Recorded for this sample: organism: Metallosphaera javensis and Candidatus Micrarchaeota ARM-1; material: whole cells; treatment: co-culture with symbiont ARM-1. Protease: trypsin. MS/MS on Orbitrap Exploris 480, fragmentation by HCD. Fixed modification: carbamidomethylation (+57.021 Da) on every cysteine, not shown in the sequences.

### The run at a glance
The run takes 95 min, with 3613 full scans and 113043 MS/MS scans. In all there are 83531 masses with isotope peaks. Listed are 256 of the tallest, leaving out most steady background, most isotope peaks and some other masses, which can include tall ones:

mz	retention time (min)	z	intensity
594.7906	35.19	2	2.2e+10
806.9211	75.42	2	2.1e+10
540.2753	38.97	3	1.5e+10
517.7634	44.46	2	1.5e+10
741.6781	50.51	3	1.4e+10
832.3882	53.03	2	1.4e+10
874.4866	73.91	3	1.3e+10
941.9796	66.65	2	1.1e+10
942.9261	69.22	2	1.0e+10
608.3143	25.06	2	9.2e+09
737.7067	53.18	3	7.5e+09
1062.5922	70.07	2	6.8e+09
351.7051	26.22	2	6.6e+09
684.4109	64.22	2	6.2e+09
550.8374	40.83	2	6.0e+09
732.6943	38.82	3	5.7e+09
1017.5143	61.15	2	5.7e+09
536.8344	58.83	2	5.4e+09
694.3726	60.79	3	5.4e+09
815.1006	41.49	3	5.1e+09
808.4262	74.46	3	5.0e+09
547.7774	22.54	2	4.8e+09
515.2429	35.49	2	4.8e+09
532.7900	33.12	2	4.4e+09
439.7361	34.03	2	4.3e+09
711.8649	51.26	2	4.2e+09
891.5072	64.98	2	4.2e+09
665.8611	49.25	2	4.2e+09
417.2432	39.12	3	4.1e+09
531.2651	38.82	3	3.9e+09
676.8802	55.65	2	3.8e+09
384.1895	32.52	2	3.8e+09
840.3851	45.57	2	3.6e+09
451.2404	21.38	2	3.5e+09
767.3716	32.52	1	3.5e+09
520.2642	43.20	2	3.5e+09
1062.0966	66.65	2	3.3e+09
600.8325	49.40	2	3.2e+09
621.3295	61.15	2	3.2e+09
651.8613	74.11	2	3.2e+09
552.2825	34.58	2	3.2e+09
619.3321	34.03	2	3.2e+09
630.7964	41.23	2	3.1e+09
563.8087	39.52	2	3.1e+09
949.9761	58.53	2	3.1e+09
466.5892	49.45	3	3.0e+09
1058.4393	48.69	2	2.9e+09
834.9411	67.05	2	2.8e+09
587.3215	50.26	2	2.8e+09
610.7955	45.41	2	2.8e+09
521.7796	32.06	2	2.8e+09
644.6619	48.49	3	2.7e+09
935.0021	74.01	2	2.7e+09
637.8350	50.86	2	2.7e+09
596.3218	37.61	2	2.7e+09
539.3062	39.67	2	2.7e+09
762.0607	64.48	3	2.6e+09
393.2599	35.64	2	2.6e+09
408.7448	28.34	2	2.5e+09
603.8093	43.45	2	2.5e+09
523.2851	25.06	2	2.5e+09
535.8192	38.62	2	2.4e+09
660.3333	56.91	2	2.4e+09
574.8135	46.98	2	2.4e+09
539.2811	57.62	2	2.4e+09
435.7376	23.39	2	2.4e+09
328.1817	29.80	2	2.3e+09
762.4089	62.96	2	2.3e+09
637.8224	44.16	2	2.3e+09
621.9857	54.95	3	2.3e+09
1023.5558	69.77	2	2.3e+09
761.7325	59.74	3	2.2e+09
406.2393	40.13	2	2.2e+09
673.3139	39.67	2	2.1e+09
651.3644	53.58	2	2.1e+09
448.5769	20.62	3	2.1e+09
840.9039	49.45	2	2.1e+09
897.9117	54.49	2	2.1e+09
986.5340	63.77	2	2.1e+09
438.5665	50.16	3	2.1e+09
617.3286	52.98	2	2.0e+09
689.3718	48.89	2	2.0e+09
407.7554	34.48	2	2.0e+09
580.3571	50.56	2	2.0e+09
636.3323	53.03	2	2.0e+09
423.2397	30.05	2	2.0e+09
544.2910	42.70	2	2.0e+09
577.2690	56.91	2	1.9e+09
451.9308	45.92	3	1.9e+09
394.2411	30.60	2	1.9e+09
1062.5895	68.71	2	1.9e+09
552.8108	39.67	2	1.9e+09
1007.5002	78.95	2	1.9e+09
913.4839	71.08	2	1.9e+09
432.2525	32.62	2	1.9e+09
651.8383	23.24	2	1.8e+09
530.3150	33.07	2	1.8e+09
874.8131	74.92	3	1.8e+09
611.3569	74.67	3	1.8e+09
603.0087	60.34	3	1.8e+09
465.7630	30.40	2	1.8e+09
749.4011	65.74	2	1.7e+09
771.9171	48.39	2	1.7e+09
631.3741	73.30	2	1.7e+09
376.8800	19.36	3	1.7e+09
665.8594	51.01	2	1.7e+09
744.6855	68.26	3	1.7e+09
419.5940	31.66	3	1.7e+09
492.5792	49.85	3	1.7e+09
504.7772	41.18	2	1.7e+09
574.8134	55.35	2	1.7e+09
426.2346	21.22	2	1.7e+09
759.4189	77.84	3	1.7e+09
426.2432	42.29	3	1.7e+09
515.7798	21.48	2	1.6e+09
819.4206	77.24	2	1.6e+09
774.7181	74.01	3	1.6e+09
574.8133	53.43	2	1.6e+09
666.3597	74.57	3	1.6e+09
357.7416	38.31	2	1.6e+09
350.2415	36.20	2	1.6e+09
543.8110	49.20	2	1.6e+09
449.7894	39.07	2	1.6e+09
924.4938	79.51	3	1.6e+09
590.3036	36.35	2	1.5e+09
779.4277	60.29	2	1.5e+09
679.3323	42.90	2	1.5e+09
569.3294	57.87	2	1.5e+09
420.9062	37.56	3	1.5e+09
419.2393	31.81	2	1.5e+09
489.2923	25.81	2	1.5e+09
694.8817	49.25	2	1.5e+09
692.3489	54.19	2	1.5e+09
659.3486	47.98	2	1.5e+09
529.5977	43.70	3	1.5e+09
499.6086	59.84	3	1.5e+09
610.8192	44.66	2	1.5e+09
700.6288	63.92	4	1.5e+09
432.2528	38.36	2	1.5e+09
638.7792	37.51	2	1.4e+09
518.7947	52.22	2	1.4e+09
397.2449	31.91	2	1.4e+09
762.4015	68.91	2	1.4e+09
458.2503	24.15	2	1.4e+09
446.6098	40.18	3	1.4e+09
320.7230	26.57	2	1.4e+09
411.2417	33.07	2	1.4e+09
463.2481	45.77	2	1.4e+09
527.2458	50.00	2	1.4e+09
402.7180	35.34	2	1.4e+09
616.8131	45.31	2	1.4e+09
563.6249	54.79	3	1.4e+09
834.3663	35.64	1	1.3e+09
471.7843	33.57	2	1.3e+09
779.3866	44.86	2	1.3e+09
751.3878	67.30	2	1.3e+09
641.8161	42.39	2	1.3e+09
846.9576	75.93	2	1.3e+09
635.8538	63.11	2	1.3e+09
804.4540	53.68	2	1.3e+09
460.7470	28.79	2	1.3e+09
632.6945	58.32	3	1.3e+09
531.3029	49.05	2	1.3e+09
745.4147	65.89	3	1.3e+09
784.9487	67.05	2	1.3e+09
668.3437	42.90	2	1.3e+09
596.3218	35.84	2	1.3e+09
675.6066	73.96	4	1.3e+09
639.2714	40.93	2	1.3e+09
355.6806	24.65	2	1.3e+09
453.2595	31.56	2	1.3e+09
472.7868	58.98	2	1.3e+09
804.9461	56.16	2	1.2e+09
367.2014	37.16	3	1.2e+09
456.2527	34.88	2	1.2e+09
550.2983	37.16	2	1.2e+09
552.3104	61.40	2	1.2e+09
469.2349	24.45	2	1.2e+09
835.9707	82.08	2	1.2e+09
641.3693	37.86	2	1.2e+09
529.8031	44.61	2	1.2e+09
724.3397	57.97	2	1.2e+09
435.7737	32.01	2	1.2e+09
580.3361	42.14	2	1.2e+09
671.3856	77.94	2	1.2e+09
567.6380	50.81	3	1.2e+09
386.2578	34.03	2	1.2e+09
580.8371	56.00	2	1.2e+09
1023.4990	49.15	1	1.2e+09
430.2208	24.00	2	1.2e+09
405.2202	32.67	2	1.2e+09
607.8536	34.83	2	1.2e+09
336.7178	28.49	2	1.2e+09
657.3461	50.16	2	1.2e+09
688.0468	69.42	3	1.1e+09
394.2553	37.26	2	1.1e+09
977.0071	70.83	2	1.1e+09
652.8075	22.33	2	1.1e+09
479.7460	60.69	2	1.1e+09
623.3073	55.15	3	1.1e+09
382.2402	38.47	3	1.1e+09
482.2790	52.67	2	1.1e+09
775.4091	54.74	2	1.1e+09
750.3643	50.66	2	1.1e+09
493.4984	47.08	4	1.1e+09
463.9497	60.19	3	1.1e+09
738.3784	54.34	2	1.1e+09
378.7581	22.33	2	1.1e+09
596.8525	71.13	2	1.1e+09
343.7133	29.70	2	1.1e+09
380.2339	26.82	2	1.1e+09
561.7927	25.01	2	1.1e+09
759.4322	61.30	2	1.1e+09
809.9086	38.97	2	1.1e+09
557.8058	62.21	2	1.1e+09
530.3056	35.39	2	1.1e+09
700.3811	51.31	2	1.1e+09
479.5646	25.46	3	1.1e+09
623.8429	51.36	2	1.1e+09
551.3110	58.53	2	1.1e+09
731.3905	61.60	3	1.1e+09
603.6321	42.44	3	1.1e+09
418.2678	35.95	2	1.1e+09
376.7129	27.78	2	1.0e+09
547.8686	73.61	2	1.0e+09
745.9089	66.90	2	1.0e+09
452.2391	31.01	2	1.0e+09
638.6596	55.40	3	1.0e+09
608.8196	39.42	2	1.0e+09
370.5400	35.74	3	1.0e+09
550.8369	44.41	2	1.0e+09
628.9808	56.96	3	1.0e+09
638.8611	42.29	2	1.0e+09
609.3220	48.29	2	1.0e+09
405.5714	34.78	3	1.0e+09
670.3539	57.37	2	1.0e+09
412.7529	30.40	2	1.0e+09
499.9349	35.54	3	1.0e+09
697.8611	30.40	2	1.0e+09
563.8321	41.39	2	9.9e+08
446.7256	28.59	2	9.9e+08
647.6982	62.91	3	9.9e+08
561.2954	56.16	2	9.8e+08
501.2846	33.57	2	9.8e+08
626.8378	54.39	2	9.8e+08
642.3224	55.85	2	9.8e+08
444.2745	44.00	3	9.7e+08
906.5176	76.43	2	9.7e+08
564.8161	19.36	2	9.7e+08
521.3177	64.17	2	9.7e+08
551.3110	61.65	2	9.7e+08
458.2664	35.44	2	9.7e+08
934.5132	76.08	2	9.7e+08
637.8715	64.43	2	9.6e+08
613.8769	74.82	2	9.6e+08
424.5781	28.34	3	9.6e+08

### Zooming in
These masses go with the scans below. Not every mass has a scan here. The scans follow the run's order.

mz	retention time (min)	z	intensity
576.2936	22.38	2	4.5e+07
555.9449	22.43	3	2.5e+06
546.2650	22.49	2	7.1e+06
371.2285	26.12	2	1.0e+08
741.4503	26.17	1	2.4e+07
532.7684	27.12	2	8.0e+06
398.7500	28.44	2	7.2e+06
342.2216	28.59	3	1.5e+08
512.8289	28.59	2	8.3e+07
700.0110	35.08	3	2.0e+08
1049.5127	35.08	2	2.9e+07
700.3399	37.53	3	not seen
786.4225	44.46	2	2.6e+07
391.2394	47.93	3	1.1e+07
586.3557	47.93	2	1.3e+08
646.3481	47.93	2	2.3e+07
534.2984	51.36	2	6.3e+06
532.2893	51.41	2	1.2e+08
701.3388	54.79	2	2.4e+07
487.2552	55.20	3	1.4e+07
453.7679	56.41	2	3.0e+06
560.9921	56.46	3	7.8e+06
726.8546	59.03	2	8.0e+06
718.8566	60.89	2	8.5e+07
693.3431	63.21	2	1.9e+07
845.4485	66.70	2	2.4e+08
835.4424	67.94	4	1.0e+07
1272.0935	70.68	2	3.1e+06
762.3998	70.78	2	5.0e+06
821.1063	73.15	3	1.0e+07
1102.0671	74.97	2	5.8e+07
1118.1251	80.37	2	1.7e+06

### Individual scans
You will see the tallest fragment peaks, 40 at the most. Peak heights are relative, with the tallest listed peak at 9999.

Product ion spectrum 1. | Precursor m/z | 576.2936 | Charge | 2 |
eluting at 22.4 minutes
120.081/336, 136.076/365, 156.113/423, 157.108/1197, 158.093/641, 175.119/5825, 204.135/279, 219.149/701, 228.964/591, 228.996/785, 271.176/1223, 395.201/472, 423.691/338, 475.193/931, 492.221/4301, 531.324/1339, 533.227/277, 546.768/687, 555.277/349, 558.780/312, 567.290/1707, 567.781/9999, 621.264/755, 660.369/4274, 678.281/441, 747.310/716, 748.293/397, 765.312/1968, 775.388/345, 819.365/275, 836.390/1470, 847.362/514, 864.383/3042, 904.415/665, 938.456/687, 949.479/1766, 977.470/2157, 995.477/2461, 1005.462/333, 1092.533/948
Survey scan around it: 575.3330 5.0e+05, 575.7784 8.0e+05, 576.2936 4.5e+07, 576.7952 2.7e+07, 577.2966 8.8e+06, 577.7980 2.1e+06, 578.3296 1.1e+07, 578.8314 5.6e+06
Ion assignments:
mz,ion
136.076,imm. Y
157.108,y1-18
158.093,y1-17
175.119,y1
271.176,y2-17
423.691,b8-18^2+
475.193,b4-17
492.221,b4
531.324,y5
567.290,precursor-18^2+
567.781,precursor-17^2+
621.264,b5
660.369,y6
678.281,b6
747.310,b7-18
748.293,b7-17
765.312,b7
775.388,y7
836.390,a8
847.362,b8-17
864.383,b8
938.456,y8
949.479,a9
977.470,b9
995.477,y9
Leading candidate: RGYDEGSVIR [0.99]

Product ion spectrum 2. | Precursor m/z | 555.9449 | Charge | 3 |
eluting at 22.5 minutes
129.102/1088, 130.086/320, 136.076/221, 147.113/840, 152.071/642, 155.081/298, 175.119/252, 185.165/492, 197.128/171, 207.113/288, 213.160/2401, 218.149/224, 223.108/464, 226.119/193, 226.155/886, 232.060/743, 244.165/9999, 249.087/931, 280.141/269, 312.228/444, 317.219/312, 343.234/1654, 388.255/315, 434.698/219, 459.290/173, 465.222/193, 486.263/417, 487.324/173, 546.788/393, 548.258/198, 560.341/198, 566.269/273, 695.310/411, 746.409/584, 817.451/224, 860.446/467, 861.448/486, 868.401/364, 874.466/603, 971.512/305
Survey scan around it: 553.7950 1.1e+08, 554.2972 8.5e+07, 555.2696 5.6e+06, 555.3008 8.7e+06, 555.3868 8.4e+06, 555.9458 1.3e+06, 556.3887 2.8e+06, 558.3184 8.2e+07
Ion assignments:
mz,ion
129.102,y1-18
130.086,y1-17
147.113,y1
155.081,internal PG
226.119,internal PGA
244.165,y5^2+
280.141,b3
317.219,y3
388.255,y4
465.222,b5
486.263,y11^2+
487.324,y5
548.258,b6-18
566.269,b6
695.310,b7
746.409,y8
817.451,y9
874.466,y10
971.512,y11
Leading candidate: AAHANTEPGAGSDVAGIK [0.99]

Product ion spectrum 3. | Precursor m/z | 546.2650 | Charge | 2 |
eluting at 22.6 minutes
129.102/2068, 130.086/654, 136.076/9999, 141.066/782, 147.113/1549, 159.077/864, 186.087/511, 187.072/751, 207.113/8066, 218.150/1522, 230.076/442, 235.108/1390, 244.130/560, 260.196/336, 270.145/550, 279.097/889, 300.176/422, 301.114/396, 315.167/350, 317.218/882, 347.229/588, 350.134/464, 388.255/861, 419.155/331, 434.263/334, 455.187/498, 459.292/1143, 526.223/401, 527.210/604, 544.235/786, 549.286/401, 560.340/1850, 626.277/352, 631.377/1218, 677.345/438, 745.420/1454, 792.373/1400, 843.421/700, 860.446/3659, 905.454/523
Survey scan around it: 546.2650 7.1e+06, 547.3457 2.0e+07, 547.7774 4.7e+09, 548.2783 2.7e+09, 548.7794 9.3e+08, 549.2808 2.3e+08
Ion assignments:
mz,ion
129.102,y1-18
130.086,y1-17
147.113,y1
159.077,a2
187.072,b2
260.196,y2
347.229,y3
549.286,y5
677.345,y6
792.373,y7
905.454,y8
Leading candidate: GEIDQSDSIK [0.99]

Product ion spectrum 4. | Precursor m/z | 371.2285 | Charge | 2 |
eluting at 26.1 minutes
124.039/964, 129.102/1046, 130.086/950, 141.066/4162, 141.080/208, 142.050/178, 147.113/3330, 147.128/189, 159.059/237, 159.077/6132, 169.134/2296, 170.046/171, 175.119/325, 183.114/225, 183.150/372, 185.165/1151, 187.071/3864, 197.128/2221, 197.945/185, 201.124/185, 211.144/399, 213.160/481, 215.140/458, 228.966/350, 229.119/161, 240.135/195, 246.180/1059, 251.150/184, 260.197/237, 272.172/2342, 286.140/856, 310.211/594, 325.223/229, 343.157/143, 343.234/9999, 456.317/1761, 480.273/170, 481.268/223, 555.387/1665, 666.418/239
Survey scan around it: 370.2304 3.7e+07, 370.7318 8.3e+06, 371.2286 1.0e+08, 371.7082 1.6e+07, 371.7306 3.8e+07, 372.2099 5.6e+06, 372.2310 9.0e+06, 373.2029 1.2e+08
Ion assignments:
mz,ion
129.102,y1-18
130.086,y1-17
147.113,y1
159.077,a2
169.134,internal PV-28
183.150,internal IP-28
185.165,internal VI-28
187.071,b2
197.128,internal PV
201.124,internal EV-28
211.144,internal IP
213.160,internal VI
229.119,internal EV
246.180,y2
286.140,b3
310.211,internal VIP
325.223,y3-18
343.234,y3
456.317,y4
555.387,y5
666.418,y6-18
Leading candidate: GEVIPVK [0.85]

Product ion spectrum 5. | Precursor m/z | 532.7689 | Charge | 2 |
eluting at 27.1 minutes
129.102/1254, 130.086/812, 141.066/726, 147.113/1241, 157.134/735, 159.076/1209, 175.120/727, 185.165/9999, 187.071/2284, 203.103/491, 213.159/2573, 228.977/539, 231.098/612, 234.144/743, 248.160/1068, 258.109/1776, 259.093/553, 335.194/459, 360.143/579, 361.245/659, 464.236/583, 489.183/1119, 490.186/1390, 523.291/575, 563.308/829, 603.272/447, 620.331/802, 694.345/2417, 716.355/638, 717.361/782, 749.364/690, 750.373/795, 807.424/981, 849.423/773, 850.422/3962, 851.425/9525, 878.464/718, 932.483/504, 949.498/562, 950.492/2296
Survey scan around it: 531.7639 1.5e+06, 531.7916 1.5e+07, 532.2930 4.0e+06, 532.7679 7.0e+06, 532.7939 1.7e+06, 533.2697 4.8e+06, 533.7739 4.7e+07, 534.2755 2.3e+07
Ion assignments:
mz,ion
129.102,y1-18
130.086,y1-17
147.113,y1
159.076,a2
187.071,b2
234.144,y2
258.109,b3
335.194,y3
464.236,y4
563.308,y5
694.345,y6
807.424,y7
878.464,y8
Leading candidate: GEAIMVETSK [0.99]

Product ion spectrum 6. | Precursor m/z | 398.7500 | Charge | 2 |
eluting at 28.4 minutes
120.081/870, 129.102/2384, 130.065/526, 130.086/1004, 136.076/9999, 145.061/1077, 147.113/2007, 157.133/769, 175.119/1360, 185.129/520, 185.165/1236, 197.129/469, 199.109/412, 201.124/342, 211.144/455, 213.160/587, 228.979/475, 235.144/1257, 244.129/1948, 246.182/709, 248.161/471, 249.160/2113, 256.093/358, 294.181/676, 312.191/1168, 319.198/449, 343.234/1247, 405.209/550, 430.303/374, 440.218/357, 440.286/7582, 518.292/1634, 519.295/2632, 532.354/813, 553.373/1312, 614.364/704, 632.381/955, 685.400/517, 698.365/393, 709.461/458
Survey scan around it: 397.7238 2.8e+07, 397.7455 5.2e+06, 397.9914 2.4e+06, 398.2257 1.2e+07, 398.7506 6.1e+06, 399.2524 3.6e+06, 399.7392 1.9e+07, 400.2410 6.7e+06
Ion assignments:
mz,ion
129.102,y1-18
130.086,y1-17
145.061,b2
147.113,y1
244.129,b3
246.182,y2
294.181,internal PPV
343.234,y3
440.286,y4
553.373,y5
632.381,b7-18
709.461,y7
Leading candidate: SGVIPPVK [0.99]

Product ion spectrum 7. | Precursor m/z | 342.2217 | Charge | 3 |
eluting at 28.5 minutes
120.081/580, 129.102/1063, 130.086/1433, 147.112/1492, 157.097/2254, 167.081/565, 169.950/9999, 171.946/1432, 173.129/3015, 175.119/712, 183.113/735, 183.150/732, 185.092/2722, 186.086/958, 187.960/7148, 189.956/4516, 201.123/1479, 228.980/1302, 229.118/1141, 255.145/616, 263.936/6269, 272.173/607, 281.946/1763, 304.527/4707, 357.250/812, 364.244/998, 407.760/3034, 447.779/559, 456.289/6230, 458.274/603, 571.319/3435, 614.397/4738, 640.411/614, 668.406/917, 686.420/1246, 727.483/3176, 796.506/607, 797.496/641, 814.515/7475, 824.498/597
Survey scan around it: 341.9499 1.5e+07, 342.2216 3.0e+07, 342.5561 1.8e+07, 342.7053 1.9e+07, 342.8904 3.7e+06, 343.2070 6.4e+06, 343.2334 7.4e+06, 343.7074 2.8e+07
Ion assignments:
mz,ion
129.102,y1-18
130.086,y1-17
147.112,y1
183.150,a2
304.527,y8^3+
357.250,y3
364.244,y6^2+
407.760,y7^2+
447.779,y8-17^2+
456.289,y8^2+
458.274,internal SITR
614.397,y5
640.411,a6
668.406,b6
727.483,y6
796.506,y7-18
797.496,y7-17
814.515,y7
Leading candidate: LPSITRPIK [0.99]

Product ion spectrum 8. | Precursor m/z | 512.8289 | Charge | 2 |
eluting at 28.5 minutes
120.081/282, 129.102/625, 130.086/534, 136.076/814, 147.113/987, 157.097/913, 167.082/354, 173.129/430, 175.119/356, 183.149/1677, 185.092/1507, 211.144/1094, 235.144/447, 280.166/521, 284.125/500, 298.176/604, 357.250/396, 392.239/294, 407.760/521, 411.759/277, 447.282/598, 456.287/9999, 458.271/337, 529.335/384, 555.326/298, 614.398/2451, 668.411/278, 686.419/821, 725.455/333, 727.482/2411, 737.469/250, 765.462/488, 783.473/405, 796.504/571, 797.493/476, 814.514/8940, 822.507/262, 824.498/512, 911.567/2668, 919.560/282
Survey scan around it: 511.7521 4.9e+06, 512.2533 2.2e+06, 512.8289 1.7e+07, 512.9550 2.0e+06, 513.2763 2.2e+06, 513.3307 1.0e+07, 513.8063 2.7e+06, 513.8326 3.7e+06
The same neutral mass as scan 7, at another charge and at about the same time. Recurring here: scan 7's b6, y1, y3, y5, y6, y7, y7^2+ and y8^2+.
Ion assignments:
mz,ion
129.102,y1-18
130.086,y1-17
147.113,y1
157.097,internal PS-28
167.082,internal PS-18
183.149,a2
185.092,internal PS
211.144,b2
280.166,b3-18
298.176,b3
357.250,y3
407.760,y7^2+
447.282,y8-18^2+
456.287,y8^2+
458.271,internal SITR
555.326,internal PSITR
614.398,y5
668.411,b6
727.482,y6
737.469,a7
765.462,b7
796.504,y7-18
797.493,y7-17
814.514,y7
911.567,y8
Leading candidate: LPSITRPIK [0.99]

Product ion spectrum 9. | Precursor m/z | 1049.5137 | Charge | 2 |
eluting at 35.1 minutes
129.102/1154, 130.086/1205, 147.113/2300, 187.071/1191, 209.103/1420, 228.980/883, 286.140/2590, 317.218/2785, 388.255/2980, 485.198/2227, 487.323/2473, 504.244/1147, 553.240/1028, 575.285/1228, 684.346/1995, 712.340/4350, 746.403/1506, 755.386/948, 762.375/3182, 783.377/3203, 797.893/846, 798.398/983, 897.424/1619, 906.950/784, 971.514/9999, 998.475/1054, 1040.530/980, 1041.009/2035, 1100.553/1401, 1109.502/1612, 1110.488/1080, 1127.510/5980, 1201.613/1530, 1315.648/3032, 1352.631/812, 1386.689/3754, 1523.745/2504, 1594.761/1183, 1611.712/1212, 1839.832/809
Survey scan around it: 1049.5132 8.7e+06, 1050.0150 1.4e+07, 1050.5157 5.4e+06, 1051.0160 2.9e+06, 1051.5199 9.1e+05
Relative to scan 2, the neutral mass is about 432.20 Da heavier. The peaks in common include that scan's y1, y3, y4, y5, y8 and y11. Shifted by that mass: that scan's b3 to 712.340 (b7 here), b5 to 897.424 (b9 here), b6 to 998.475 (b10 here), b7 to 1127.510 (b11 here).
Ion assignments:
mz,ion
129.102,y1-18
130.086,y1-17
147.113,y1
187.071,b2
209.103,internal AH
286.140,b3
317.218,y3
388.255,y4
485.198,internal PGAGSD
487.323,y5
504.244,b5
575.285,b6
684.346,a7
712.340,b7
746.403,y8
755.386,a8
762.375,y16^2+
783.377,b8
797.893,y17^2+
798.398,y17^2+ 13C
897.424,b9
906.950,y19^2+
971.514,y11
998.475,b10
1041.009,precursor-17^2+
1100.553,y12
1109.502,b11-18
1110.488,b11-17
1127.510,b11
1201.613,y13
1315.648,y14
1352.631,b14
1386.689,y15
1523.745,y16
1611.712,b17
Leading candidate: GEVFAAHANTEPGAGSDVAGIK [0.99]

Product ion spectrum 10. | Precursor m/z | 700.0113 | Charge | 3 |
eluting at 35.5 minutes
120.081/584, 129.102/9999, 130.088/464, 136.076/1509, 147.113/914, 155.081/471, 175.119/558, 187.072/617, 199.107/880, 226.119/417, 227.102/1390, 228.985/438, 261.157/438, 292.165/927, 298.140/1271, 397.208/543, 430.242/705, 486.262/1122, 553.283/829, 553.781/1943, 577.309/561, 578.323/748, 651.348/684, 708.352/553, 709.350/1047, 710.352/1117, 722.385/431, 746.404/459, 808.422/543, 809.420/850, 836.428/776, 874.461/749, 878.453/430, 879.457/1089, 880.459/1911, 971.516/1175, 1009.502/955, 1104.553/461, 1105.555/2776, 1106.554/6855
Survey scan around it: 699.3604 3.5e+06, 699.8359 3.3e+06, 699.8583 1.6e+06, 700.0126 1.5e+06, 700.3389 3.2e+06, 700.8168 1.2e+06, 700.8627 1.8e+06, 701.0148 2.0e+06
The same neutral mass as scan 9, at another charge and at about the same time. The peaks in common include that scan's b2, y1, y8 and y11.
Ion assignments:
mz,ion
120.081,imm. F
129.102,y1-18
130.088,y1-17
147.113,y1
187.072,b2
486.262,y11^2+
746.404,y8
874.461,y10
971.516,y11
Leading candidate: GEVFAAHANTEPGAGSDVAGIK [0.60]

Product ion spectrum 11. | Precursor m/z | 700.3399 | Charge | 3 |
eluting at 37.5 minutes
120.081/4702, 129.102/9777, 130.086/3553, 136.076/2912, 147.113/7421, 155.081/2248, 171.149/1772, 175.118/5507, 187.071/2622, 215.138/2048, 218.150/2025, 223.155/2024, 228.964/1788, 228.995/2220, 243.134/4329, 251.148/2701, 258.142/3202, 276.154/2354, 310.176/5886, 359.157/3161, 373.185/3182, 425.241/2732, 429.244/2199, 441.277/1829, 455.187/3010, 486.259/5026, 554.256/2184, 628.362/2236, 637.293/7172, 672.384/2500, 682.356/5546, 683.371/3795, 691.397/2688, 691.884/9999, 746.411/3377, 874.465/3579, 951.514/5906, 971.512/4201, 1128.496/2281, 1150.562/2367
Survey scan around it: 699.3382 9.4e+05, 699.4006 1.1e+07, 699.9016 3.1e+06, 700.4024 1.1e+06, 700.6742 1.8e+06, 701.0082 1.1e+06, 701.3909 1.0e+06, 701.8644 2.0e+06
Relative to scan 9, the neutral mass is about 0.99 Da heavier. Shared peaks include that scan's b2, y1, y8 and y11. Moved by the same mass: scan 9's b11 to 1128.496.
Ion assignments:
mz,ion
120.081,imm. F
129.102,y1-18
130.086,y1-17
147.113,y1
187.071,b2
258.142,a3
359.157,internal GSDV
486.259,y11^2+
746.411,y8
874.465,y10
971.512,y11
1128.496,b11
Leading candidate: GEVFAAHAN(+0.98)TEPGAGSDVAGIK [0.50]

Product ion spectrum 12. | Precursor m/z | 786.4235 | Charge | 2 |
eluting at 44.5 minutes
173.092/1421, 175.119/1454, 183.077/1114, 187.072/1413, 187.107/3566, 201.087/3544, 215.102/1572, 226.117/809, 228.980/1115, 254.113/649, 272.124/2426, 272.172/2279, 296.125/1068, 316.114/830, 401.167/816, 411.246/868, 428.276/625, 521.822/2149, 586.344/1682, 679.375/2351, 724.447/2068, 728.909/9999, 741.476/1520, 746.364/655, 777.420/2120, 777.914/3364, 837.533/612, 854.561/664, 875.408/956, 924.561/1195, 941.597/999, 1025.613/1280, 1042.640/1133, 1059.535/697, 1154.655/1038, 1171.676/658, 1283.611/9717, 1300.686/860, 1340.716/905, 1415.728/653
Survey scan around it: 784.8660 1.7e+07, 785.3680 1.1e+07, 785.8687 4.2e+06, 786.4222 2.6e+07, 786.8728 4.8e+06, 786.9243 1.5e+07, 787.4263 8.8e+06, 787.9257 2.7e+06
Ion assignments: -
Leading candidate: unidentified

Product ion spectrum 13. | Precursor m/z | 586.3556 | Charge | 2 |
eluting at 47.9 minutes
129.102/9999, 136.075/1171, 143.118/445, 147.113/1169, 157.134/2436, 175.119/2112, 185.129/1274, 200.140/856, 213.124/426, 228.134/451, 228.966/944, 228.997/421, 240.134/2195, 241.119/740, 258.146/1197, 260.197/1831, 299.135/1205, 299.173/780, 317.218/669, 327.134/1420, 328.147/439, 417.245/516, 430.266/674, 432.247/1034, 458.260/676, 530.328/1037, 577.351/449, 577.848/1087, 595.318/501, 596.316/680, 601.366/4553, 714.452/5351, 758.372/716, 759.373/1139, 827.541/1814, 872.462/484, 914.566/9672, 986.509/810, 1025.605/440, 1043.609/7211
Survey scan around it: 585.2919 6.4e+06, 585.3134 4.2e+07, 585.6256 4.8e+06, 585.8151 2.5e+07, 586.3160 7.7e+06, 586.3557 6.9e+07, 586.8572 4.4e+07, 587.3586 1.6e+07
Ion assignments:
mz,ion
157.134,internal IA-28
175.119,y1
185.129,internal IA
240.134,b2-18
241.119,b2-17
258.146,b2
328.147,b3-17
417.245,y3
430.266,a4
458.260,b4
530.328,y4
577.351,precursor-18^2+
577.848,precursor-17^2+
601.366,y5
714.452,y6
827.541,y7
914.566,y8
1025.605,y9-18
1043.609,y9
Leading candidate: KESIIALLER [0.99]

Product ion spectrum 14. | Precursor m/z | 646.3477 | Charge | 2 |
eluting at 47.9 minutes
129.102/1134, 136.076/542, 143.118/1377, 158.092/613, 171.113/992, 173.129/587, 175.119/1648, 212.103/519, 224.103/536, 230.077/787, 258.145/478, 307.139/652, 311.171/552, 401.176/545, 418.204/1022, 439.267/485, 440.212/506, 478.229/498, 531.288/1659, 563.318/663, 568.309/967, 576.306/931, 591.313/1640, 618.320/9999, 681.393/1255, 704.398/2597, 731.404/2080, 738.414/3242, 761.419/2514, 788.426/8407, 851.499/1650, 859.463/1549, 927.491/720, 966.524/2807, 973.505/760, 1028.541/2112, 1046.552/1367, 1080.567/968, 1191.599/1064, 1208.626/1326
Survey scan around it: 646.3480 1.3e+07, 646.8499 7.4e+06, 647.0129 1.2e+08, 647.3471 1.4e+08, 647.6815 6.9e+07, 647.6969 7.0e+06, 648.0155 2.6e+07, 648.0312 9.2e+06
Ion assignments:
mz,ion
136.076,imm. Y
258.145,b2
478.229,b4
563.318,a5
591.313,b5
704.398,b6
761.419,b7
927.491,b9-18
1028.541,b10-18
1046.552,b10
Leading candidate: K(+14.02)DGYIIGPSTIGG [0.60]; KD(+14.02)GYIIGPSTIGG [0.30]

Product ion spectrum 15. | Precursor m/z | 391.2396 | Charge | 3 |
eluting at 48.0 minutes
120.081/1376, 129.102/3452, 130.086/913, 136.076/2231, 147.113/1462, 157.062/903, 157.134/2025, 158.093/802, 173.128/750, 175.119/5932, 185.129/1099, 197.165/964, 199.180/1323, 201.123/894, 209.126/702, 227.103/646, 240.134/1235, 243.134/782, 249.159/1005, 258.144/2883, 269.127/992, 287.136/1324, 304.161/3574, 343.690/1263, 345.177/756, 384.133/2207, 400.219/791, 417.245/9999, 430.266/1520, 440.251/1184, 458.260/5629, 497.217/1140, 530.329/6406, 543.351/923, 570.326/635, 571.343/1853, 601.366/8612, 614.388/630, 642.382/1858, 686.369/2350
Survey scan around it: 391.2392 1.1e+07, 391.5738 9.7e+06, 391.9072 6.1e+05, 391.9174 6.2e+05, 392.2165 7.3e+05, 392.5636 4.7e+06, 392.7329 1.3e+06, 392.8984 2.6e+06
Same neutral mass as scan 13, at another charge and at about the same time. The peaks in common include scan 13's b2, b4, y1, y3, y4 and y5.
Ion assignments:
mz,ion
157.134,internal IA-28
158.093,y1-17
173.128,internal SI-28
175.119,y1
185.129,internal IA
201.123,internal SI
209.126,y3^2+
240.134,b2-18
243.134,internal LE
258.144,b2
287.136,y2-17
304.161,y2
345.177,b3
400.219,y3-17
417.245,y3
430.266,a4
440.251,b4-18
458.260,b4
530.329,y4
543.351,a5
571.343,b5
601.366,y5
614.388,a6
642.382,b6
Leading candidate: KESIIALLER [0.99]

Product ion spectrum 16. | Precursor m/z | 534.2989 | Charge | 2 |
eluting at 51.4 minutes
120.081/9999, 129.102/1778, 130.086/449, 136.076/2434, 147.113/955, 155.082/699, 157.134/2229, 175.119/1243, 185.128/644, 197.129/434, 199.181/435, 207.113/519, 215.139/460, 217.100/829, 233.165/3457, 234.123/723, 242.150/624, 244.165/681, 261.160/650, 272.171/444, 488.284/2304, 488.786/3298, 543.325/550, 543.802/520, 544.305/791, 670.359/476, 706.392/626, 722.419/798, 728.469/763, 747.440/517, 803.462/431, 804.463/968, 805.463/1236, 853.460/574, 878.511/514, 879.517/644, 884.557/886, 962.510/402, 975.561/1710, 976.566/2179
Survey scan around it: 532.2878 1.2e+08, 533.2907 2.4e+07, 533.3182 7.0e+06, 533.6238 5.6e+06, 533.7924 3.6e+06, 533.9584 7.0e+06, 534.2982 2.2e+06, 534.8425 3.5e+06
Ion assignments:
mz,ion
120.081,imm. F
136.076,imm. Y
175.119,y1
197.129,b2-18
207.113,y4-17^2+
215.139,b2
272.171,y5^2+
543.325,y5
706.392,y6
853.460,y7
Leading candidate: LTFYLTPGR [0.65]

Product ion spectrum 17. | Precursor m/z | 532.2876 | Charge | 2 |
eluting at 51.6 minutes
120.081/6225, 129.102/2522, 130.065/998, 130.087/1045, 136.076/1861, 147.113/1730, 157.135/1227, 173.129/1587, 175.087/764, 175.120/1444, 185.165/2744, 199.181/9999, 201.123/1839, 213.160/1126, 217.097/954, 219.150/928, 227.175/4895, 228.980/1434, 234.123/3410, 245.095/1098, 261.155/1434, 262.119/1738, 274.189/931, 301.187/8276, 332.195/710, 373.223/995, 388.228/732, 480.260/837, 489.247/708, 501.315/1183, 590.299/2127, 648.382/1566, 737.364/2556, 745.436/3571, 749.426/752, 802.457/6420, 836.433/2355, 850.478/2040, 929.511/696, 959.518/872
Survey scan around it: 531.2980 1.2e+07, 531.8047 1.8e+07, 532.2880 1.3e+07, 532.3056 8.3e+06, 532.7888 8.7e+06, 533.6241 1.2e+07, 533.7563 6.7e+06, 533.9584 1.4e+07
Ion assignments:
mz,ion
120.081,imm. F
175.120,y1
234.123,a2
245.095,b2-17
262.119,b2
274.189,y2
373.223,y6^2+
388.228,y3
501.315,y4
648.382,y5
745.436,y6
802.457,y7
Leading candidate: NFGPFINVR [0.99]

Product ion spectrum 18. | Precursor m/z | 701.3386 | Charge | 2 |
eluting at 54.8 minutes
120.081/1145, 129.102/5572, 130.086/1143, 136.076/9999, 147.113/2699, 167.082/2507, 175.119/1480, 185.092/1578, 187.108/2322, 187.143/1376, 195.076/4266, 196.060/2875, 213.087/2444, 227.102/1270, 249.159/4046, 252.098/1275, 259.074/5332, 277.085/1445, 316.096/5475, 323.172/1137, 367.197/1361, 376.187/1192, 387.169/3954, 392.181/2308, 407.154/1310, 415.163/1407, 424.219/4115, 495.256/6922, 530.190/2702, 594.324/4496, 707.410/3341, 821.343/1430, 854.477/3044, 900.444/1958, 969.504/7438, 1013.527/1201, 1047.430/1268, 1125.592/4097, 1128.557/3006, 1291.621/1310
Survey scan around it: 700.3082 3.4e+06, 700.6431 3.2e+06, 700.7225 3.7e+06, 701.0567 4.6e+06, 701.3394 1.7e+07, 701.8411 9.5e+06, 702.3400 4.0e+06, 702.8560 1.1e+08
Ion assignments:
mz,ion
120.081,imm. F
129.102,y1-18
130.086,y1-17
136.076,imm. Y
147.113,y1
213.087,b2-64
259.074,b2-18
277.085,b2
316.096,b3-18
367.197,y3
376.187,internal DFL
415.163,b4-18
424.219,y4
495.256,y5
530.190,b5-18
594.324,y6
707.410,y7
854.477,y8
969.504,y9
1125.592,y11
Leading candidate: EM(+15.99)GVDFLVAGGYK [0.99]

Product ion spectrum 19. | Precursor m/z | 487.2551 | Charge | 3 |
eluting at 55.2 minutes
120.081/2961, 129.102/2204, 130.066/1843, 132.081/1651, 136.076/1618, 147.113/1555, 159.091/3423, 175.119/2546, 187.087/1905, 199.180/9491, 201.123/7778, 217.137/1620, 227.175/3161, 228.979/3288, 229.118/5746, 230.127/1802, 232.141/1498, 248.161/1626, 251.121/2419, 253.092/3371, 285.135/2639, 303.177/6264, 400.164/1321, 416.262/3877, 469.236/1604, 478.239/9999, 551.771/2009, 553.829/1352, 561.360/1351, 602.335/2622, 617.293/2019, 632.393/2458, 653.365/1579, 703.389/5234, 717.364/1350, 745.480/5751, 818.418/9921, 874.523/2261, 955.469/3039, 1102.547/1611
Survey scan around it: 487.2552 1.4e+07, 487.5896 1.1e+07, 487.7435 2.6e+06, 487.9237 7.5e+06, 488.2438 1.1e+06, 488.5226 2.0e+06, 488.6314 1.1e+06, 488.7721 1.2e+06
Ion assignments:
mz,ion
120.081,imm. F
159.091,imm. W
175.119,y1
199.180,a2
227.175,b2
232.141,y2
253.092,internal HD
285.135,internal FH
303.177,y3
416.262,y4
469.236,y8-18^2+
478.239,y8^2+
551.771,y9^2+
602.335,y5
617.293,y10^2+
703.389,y6
818.418,y7
955.469,y8
1102.547,y9
Leading candidate: LLMFHDTWIAGR [0.99]

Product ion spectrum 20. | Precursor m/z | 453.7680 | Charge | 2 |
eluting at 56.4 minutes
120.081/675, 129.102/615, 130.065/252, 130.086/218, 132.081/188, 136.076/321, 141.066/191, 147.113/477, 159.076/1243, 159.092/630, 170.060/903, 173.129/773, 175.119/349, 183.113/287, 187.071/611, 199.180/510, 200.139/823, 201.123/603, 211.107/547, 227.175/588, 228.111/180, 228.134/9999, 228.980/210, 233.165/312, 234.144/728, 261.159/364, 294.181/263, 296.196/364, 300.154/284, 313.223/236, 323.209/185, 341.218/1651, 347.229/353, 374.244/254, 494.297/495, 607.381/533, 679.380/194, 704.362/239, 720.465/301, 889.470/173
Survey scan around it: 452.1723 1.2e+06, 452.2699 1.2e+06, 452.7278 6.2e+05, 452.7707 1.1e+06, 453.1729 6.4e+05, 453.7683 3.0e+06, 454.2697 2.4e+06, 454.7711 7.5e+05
Ion assignments:
mz,ion
129.102,y1-18
130.086,y1-17
136.076,imm. Y
147.113,y1
159.076,a2
187.071,b2
300.154,b3
494.297,y4
607.381,y5
720.465,y6
Leading candidate: EGILAYIK [0.75]

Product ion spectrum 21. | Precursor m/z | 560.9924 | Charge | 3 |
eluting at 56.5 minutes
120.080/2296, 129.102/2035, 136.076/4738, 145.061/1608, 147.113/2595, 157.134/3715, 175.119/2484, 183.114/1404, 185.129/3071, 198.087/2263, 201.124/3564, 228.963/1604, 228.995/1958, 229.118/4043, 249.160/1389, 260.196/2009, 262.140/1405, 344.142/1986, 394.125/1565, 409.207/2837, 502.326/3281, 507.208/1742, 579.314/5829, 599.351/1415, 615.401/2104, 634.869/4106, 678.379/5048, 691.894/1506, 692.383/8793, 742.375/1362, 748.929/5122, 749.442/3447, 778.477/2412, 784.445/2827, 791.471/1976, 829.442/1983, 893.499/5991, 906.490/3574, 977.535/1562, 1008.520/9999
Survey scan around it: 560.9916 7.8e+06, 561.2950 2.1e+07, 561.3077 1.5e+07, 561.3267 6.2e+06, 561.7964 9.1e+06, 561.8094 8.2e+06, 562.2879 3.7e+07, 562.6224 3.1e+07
Ion assignments:
mz,ion
157.134,a2
175.119,y1
185.129,b2
599.351,y10^2+
634.869,y11^2+
692.383,y12^2+
748.929,y13^2+
784.445,y14^2+
829.442,y7
Leading candidate: LAIN(+0.98)ALVRPDIISER [0.99]

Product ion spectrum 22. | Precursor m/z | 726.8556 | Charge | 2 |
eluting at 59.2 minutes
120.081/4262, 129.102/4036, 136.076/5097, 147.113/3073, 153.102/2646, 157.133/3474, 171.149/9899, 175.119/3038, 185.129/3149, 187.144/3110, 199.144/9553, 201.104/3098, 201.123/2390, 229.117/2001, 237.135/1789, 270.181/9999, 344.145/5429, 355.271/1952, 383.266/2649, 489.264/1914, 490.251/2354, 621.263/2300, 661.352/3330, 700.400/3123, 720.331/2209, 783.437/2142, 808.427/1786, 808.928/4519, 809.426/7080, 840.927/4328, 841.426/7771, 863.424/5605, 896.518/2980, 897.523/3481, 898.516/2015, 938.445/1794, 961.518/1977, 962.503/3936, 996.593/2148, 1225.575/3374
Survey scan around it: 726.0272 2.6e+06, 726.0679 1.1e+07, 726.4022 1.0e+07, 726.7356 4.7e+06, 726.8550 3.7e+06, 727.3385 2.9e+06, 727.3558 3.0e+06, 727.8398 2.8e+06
Ion assignments:
mz,ion
120.081,imm. F
129.102,y1-18
147.113,y1
201.123,a2
229.117,b2
344.145,b3
489.264,y4
661.352,y6
863.424,y7
962.503,y8
Leading candidate: LDDFVW(+15.99)TAVQDK [0.90]

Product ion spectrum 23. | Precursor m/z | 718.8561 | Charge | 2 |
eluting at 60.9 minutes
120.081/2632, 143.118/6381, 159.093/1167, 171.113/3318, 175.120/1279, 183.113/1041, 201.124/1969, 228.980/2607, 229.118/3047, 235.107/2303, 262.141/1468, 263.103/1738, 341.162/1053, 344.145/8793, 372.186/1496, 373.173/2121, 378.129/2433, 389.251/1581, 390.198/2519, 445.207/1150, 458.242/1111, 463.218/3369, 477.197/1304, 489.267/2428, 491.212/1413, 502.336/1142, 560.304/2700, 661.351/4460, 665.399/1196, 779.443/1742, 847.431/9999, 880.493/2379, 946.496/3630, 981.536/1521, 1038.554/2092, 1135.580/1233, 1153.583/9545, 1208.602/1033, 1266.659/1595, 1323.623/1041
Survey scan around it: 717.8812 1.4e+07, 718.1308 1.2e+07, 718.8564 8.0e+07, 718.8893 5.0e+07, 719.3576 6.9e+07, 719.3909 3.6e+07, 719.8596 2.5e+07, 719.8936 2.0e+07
Against scan 22, the neutral mass is about 16.00 Da lighter. Shared peaks include that scan's b2, b3, y4 and y6. Shifted by that mass: scan 22's y7 to 847.431, y8 to 946.496.
Ion assignments:
mz,ion
120.081,imm. F
143.118,internal AV-28
159.093,imm. W
171.113,internal AV
201.124,a2
229.118,b2
235.107,internal DF-28
262.141,y2
263.103,internal DF
344.145,b3
372.186,y3-18
373.173,y3-17
378.129,internal DDF
390.198,y3
458.242,internal VWTA
463.218,a4
477.197,internal DDFV
489.267,y4
491.212,b4
560.304,y5
661.351,y6
847.431,y7
946.496,y8
1208.602,y10
1323.623,y11
Leading candidate: LDDFVWTAVQDK [0.99]

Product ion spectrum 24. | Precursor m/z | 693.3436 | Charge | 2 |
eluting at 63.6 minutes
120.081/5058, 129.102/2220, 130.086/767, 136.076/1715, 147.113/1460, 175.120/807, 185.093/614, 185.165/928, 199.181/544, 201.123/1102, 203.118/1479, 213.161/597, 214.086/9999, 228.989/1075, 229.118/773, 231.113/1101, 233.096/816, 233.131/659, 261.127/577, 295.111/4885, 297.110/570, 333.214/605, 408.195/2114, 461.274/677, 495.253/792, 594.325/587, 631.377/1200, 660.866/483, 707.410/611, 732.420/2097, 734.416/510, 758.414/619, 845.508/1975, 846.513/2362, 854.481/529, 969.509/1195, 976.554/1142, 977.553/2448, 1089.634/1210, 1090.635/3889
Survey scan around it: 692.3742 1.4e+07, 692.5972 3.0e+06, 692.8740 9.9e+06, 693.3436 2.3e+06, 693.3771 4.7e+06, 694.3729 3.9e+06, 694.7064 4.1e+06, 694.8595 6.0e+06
Compared with scan 18, the neutral mass is about 15.99 Da lighter. The peaks in common include scan 18's y1, y5, y6, y7, y8 and y9.
Ion assignments:
mz,ion
120.081,imm. F
129.102,y1-18
130.086,y1-17
136.076,imm. Y
147.113,y1
233.096,a2
495.253,y5
594.325,y6
707.410,y7
854.481,y8
969.509,y9
Leading candidate: EMGVDFLVAGGYK [0.99]
Likely co-fragmented peptide: FM(+15.99)LMLTGLQSVK, charge 2, m/z 692.37; its peaks: b2 295.111, y3 333.214, b3 408.195, y4 461.274, y6 631.377, y8 845.508, y9 976.554, y10 1089.634

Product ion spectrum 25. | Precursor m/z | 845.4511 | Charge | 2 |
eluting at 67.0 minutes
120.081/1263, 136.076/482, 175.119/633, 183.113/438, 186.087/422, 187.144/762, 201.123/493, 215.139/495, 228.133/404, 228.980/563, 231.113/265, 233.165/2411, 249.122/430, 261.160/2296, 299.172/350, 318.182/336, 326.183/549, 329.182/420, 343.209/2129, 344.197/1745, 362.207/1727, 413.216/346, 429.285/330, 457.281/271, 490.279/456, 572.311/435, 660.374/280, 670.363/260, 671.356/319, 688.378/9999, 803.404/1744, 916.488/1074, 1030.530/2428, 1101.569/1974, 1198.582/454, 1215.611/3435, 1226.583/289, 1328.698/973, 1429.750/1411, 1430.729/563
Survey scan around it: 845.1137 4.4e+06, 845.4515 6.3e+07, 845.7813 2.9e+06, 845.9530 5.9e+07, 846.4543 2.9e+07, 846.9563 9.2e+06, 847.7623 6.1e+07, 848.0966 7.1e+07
Ion assignments:
mz,ion
120.081,imm. F
175.119,y1
186.087,internal NA
187.144,internal TI-28
215.139,internal TI
228.133,internal IN
231.113,internal FT-18
233.165,a2
249.122,internal FT
261.160,b2
299.172,internal INA
326.183,y3-17
329.182,internal TIN
343.209,y3
344.197,b3-18
362.207,b3
413.216,internal INAN
457.281,b4-18
490.279,y4
572.311,b5-17
660.374,b6
670.363,y6-18
671.356,y6-17
688.378,y6
803.404,y7
916.488,y8
1030.530,y9
1101.569,y10
1198.582,y11-17
1215.611,y11
1328.698,y12
1429.750,y13
Leading candidate: IFTINANLDPTFPAR [0.99]

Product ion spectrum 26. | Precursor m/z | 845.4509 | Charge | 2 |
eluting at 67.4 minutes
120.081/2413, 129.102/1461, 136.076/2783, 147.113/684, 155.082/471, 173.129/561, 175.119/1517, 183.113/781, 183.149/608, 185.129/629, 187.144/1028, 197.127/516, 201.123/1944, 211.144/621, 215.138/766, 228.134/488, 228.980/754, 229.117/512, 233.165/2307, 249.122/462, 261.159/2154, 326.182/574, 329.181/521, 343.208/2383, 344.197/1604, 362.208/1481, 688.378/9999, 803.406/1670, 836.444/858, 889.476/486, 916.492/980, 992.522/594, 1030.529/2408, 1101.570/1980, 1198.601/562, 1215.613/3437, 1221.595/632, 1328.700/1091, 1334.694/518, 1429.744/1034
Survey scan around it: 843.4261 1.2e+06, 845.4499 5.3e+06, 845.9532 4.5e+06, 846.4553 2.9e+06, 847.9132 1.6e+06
The same precursor as scan 25 and at about the same time. Shared peaks include scan 25's y6, y7, y8, y9, y10, y11, y12 and y13.
Ion assignments:
mz,ion
120.081,imm. F
175.119,y1
187.144,internal TI-28
197.127,internal TI-18
201.123,internal LD-28
215.138,internal TI
228.134,internal IN
229.117,internal LD
233.165,a2
249.122,internal FT
261.159,b2
326.182,y3-17
329.181,internal TIN
343.208,y3
344.197,b3-18
362.208,b3
688.378,y6
803.406,y7
836.444,precursor-18^2+
916.492,y8
1030.529,y9
1101.570,y10
1215.613,y11
1328.700,y12
1429.744,y13
Leading candidate: IFTINANLDPTFPAR [0.99]

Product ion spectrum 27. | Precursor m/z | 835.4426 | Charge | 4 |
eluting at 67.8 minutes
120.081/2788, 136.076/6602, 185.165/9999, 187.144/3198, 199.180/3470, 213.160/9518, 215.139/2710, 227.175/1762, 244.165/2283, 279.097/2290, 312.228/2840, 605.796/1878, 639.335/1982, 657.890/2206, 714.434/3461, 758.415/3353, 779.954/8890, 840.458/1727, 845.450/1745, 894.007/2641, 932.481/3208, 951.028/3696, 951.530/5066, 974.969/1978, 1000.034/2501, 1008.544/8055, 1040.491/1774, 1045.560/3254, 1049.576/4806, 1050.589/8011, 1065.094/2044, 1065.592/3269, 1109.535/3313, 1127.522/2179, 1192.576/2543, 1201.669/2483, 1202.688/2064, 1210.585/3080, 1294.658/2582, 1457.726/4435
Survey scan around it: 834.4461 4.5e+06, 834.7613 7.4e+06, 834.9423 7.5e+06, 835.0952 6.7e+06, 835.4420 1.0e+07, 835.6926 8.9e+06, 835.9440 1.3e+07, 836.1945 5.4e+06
Ion assignments:
mz,ion
136.076,imm. Y
199.180,a2
227.175,b2
639.335,y5
1045.560,y17^2+
1049.576,y9
1050.589,y9 13C
Leading candidate: ILIDYARN(+0.98)SSLQHRLVYDEPISIDYLTK via the M+2 peak [0.50]; ILIDYARNSSLQ(+0.98)HRLVYDEPISIDYLTK via the M+2 peak [0.05]

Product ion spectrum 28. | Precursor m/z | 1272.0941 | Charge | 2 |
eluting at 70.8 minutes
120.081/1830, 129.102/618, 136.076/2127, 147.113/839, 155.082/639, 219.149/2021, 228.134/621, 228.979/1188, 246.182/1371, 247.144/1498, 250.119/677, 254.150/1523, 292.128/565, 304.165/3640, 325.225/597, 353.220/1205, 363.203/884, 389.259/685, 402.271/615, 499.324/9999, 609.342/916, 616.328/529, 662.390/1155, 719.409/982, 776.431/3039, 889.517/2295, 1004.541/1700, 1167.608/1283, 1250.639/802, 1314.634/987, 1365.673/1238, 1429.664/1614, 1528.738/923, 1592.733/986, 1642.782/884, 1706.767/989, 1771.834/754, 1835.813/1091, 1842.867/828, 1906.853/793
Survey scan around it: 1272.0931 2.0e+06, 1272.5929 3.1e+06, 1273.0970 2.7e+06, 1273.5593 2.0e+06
Ion assignments:
mz,ion
120.081,imm. F
129.102,y1-18
136.076,imm. Y
147.113,y1
155.082,internal PG
219.149,a2
228.134,internal GLG
246.182,y2
247.144,b2
254.150,internal PGV
292.128,internal GYA
304.165,b3
353.220,internal PGVV
402.271,y4
499.324,y5
662.390,y6
719.409,y7
776.431,y8
889.517,y9
1004.541,y10
1167.608,y11
1250.639,y12-64
1314.634,y12
1365.673,y13-64
1429.664,y13
1528.738,y14-64
1592.733,y14
1642.782,y15-64
1706.767,y15
1835.813,y16
1906.853,y17
Leading candidate: FVGLGYAENYDM(+15.99)YDLGGYPGVVK [0.99]

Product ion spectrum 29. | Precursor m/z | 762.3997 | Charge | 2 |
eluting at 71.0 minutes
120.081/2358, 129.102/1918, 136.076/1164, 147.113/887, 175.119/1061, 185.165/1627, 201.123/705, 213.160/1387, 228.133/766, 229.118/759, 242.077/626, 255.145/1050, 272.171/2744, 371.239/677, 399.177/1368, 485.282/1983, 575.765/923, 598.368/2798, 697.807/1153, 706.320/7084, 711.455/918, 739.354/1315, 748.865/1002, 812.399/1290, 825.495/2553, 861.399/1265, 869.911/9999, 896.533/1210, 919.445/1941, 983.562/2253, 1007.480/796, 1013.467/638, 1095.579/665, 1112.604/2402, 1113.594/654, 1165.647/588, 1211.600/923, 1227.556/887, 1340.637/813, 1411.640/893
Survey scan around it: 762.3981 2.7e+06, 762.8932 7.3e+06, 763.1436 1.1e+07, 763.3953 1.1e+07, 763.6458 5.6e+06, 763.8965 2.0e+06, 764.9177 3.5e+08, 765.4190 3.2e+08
Ion assignments:
mz,ion
120.081,imm. F
129.102,y1-18
147.113,y1
185.165,a2
213.160,b2
983.562,b10-18
1007.480,y9
1112.604,b11-18
Leading candidate: LVVGFGLSDIEDMK via the M+1 peak [0.55]

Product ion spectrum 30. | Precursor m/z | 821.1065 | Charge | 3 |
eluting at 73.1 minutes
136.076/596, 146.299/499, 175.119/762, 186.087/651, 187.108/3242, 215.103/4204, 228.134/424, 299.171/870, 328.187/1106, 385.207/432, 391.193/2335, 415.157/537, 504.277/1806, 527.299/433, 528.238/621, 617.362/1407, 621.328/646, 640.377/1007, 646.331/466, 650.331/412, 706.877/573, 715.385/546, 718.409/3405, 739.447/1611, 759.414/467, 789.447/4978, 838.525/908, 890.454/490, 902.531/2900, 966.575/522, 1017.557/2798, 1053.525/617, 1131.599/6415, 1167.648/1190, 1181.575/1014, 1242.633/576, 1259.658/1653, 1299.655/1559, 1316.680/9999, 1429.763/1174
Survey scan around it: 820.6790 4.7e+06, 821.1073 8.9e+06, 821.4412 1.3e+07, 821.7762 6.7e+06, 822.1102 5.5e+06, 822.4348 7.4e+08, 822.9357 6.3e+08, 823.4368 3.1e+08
Ion assignments:
mz,ion
136.076,imm. Y
527.299,b5
640.377,b6
646.331,y5
739.447,b7
759.414,y6
838.525,b8
890.454,y7
966.575,b9
1053.525,y8
1167.648,b12
1181.575,y10
Leading candidate: RGEIALVVQSGGIGAYMLNWAQK [0.90]

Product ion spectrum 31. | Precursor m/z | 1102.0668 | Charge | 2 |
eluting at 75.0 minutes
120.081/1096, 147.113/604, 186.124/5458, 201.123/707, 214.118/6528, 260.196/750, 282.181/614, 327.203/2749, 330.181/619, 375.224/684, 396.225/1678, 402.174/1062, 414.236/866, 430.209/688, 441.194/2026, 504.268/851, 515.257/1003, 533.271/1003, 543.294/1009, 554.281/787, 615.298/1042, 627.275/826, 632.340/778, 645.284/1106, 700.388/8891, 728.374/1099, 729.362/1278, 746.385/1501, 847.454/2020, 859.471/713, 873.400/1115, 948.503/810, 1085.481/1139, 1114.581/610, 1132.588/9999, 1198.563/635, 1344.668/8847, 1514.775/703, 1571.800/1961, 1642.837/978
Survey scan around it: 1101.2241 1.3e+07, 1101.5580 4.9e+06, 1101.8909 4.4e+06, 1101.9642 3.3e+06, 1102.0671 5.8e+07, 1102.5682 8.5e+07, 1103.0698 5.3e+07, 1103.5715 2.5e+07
Ion assignments:
mz,ion
120.081,imm. F
147.113,y1
186.124,a2
201.123,internal IS
214.118,b2
260.196,y2
327.203,b3
375.224,y3
396.225,b4-18
414.236,b4
504.268,y4
543.294,b5-18
554.281,internal PVEDI
632.340,b6
645.284,internal PDPSTF
700.388,y6
728.374,b8-18
729.362,b8-17
746.385,b8
847.454,y7
859.471,b9
948.503,y8
1114.581,y10-18
1132.588,y10
1344.668,y12
1514.775,y14
1571.800,y15
1642.837,y16
Leading candidate: NVISFAGGLPDPSTFPVEDIK [0.99]

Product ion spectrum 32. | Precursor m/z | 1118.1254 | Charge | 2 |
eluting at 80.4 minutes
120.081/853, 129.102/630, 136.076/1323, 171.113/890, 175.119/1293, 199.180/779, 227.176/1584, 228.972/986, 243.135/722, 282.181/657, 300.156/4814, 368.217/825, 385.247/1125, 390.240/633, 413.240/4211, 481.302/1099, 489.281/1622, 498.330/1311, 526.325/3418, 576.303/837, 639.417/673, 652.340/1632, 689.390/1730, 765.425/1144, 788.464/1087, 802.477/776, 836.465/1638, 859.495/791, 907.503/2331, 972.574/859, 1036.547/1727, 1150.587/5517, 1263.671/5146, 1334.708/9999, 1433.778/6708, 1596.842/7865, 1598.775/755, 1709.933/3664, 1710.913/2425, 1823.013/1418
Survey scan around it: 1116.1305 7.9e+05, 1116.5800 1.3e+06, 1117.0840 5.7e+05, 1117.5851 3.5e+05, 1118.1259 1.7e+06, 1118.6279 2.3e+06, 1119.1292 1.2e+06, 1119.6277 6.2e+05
Ion assignments:
mz,ion
136.076,imm. Y
171.113,b2
175.119,y1
199.180,internal IL-28
227.176,internal IL
243.135,internal EI
300.156,b3
385.247,a4
390.240,internal LLY
413.240,b4
489.281,y5
498.330,a5
526.325,b5
652.340,y6
765.425,y7
802.477,b7
836.465,y8
907.503,y9
972.574,b9
1036.547,y10
1150.587,y11
1263.671,y12
1334.708,y13
1433.778,y14
1596.842,y15
1709.933,y16
1823.013,y17
Leading candidate: IGEILLYVALNEAALYGSVAR [0.99]

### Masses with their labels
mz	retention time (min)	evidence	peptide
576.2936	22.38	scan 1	RGYDEGSVIR
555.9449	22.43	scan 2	AAHANTEPGAGSDVAGIK
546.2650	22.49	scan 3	GEIDQSDSIK
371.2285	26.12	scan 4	GEVIPVK
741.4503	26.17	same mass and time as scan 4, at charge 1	GEVIPVK
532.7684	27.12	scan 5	GEAIMVETSK
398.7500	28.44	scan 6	SGVIPPVK
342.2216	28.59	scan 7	LPSITRPIK
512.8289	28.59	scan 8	LPSITRPIK
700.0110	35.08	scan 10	GEVFAAHANTEPGAGSDVAGIK (uncertain)
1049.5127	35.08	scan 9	GEVFAAHANTEPGAGSDVAGIK
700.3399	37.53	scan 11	GEVFAAHAN(+0.98)TEPGAGSDVAGIK (uncertain)
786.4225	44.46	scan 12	unknown
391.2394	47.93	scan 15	KESIIALLER
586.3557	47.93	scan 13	KESIIALLER
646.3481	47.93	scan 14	K(+14.02)DGYIIGPSTIGG (site uncertain)
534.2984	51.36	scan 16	LTFYLTPGR (uncertain)
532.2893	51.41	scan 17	NFGPFINVR
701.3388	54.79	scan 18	EM(+15.99)GVDFLVAGGYK
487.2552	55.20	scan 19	LLMFHDTWIAGR
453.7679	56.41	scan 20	EGILAYIK (uncertain)
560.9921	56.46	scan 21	LAIN(+0.98)ALVRPDIISER
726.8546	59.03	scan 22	LDDFVW(+15.99)TAVQDK
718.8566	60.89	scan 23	LDDFVWTAVQDK
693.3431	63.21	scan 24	EMGVDFLVAGGYK
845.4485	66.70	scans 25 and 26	IFTINANLDPTFPAR
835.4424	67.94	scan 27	ILIDYARN(+0.98)SSLQHRLVYDEPISIDYLTK via the M+2 peak (only a guess)
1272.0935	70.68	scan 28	FVGLGYAENYDM(+15.99)YDLGGYPGVVK
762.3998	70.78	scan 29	LVVGFGLSDIEDMK via the M+1 peak (uncertain)
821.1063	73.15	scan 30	RGEIALVVQSGGIGAYMLNWAQK
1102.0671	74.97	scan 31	NVISFAGGLPDPSTFPVEDIK
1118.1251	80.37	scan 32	IGEILLYVALNEAALYGSVAR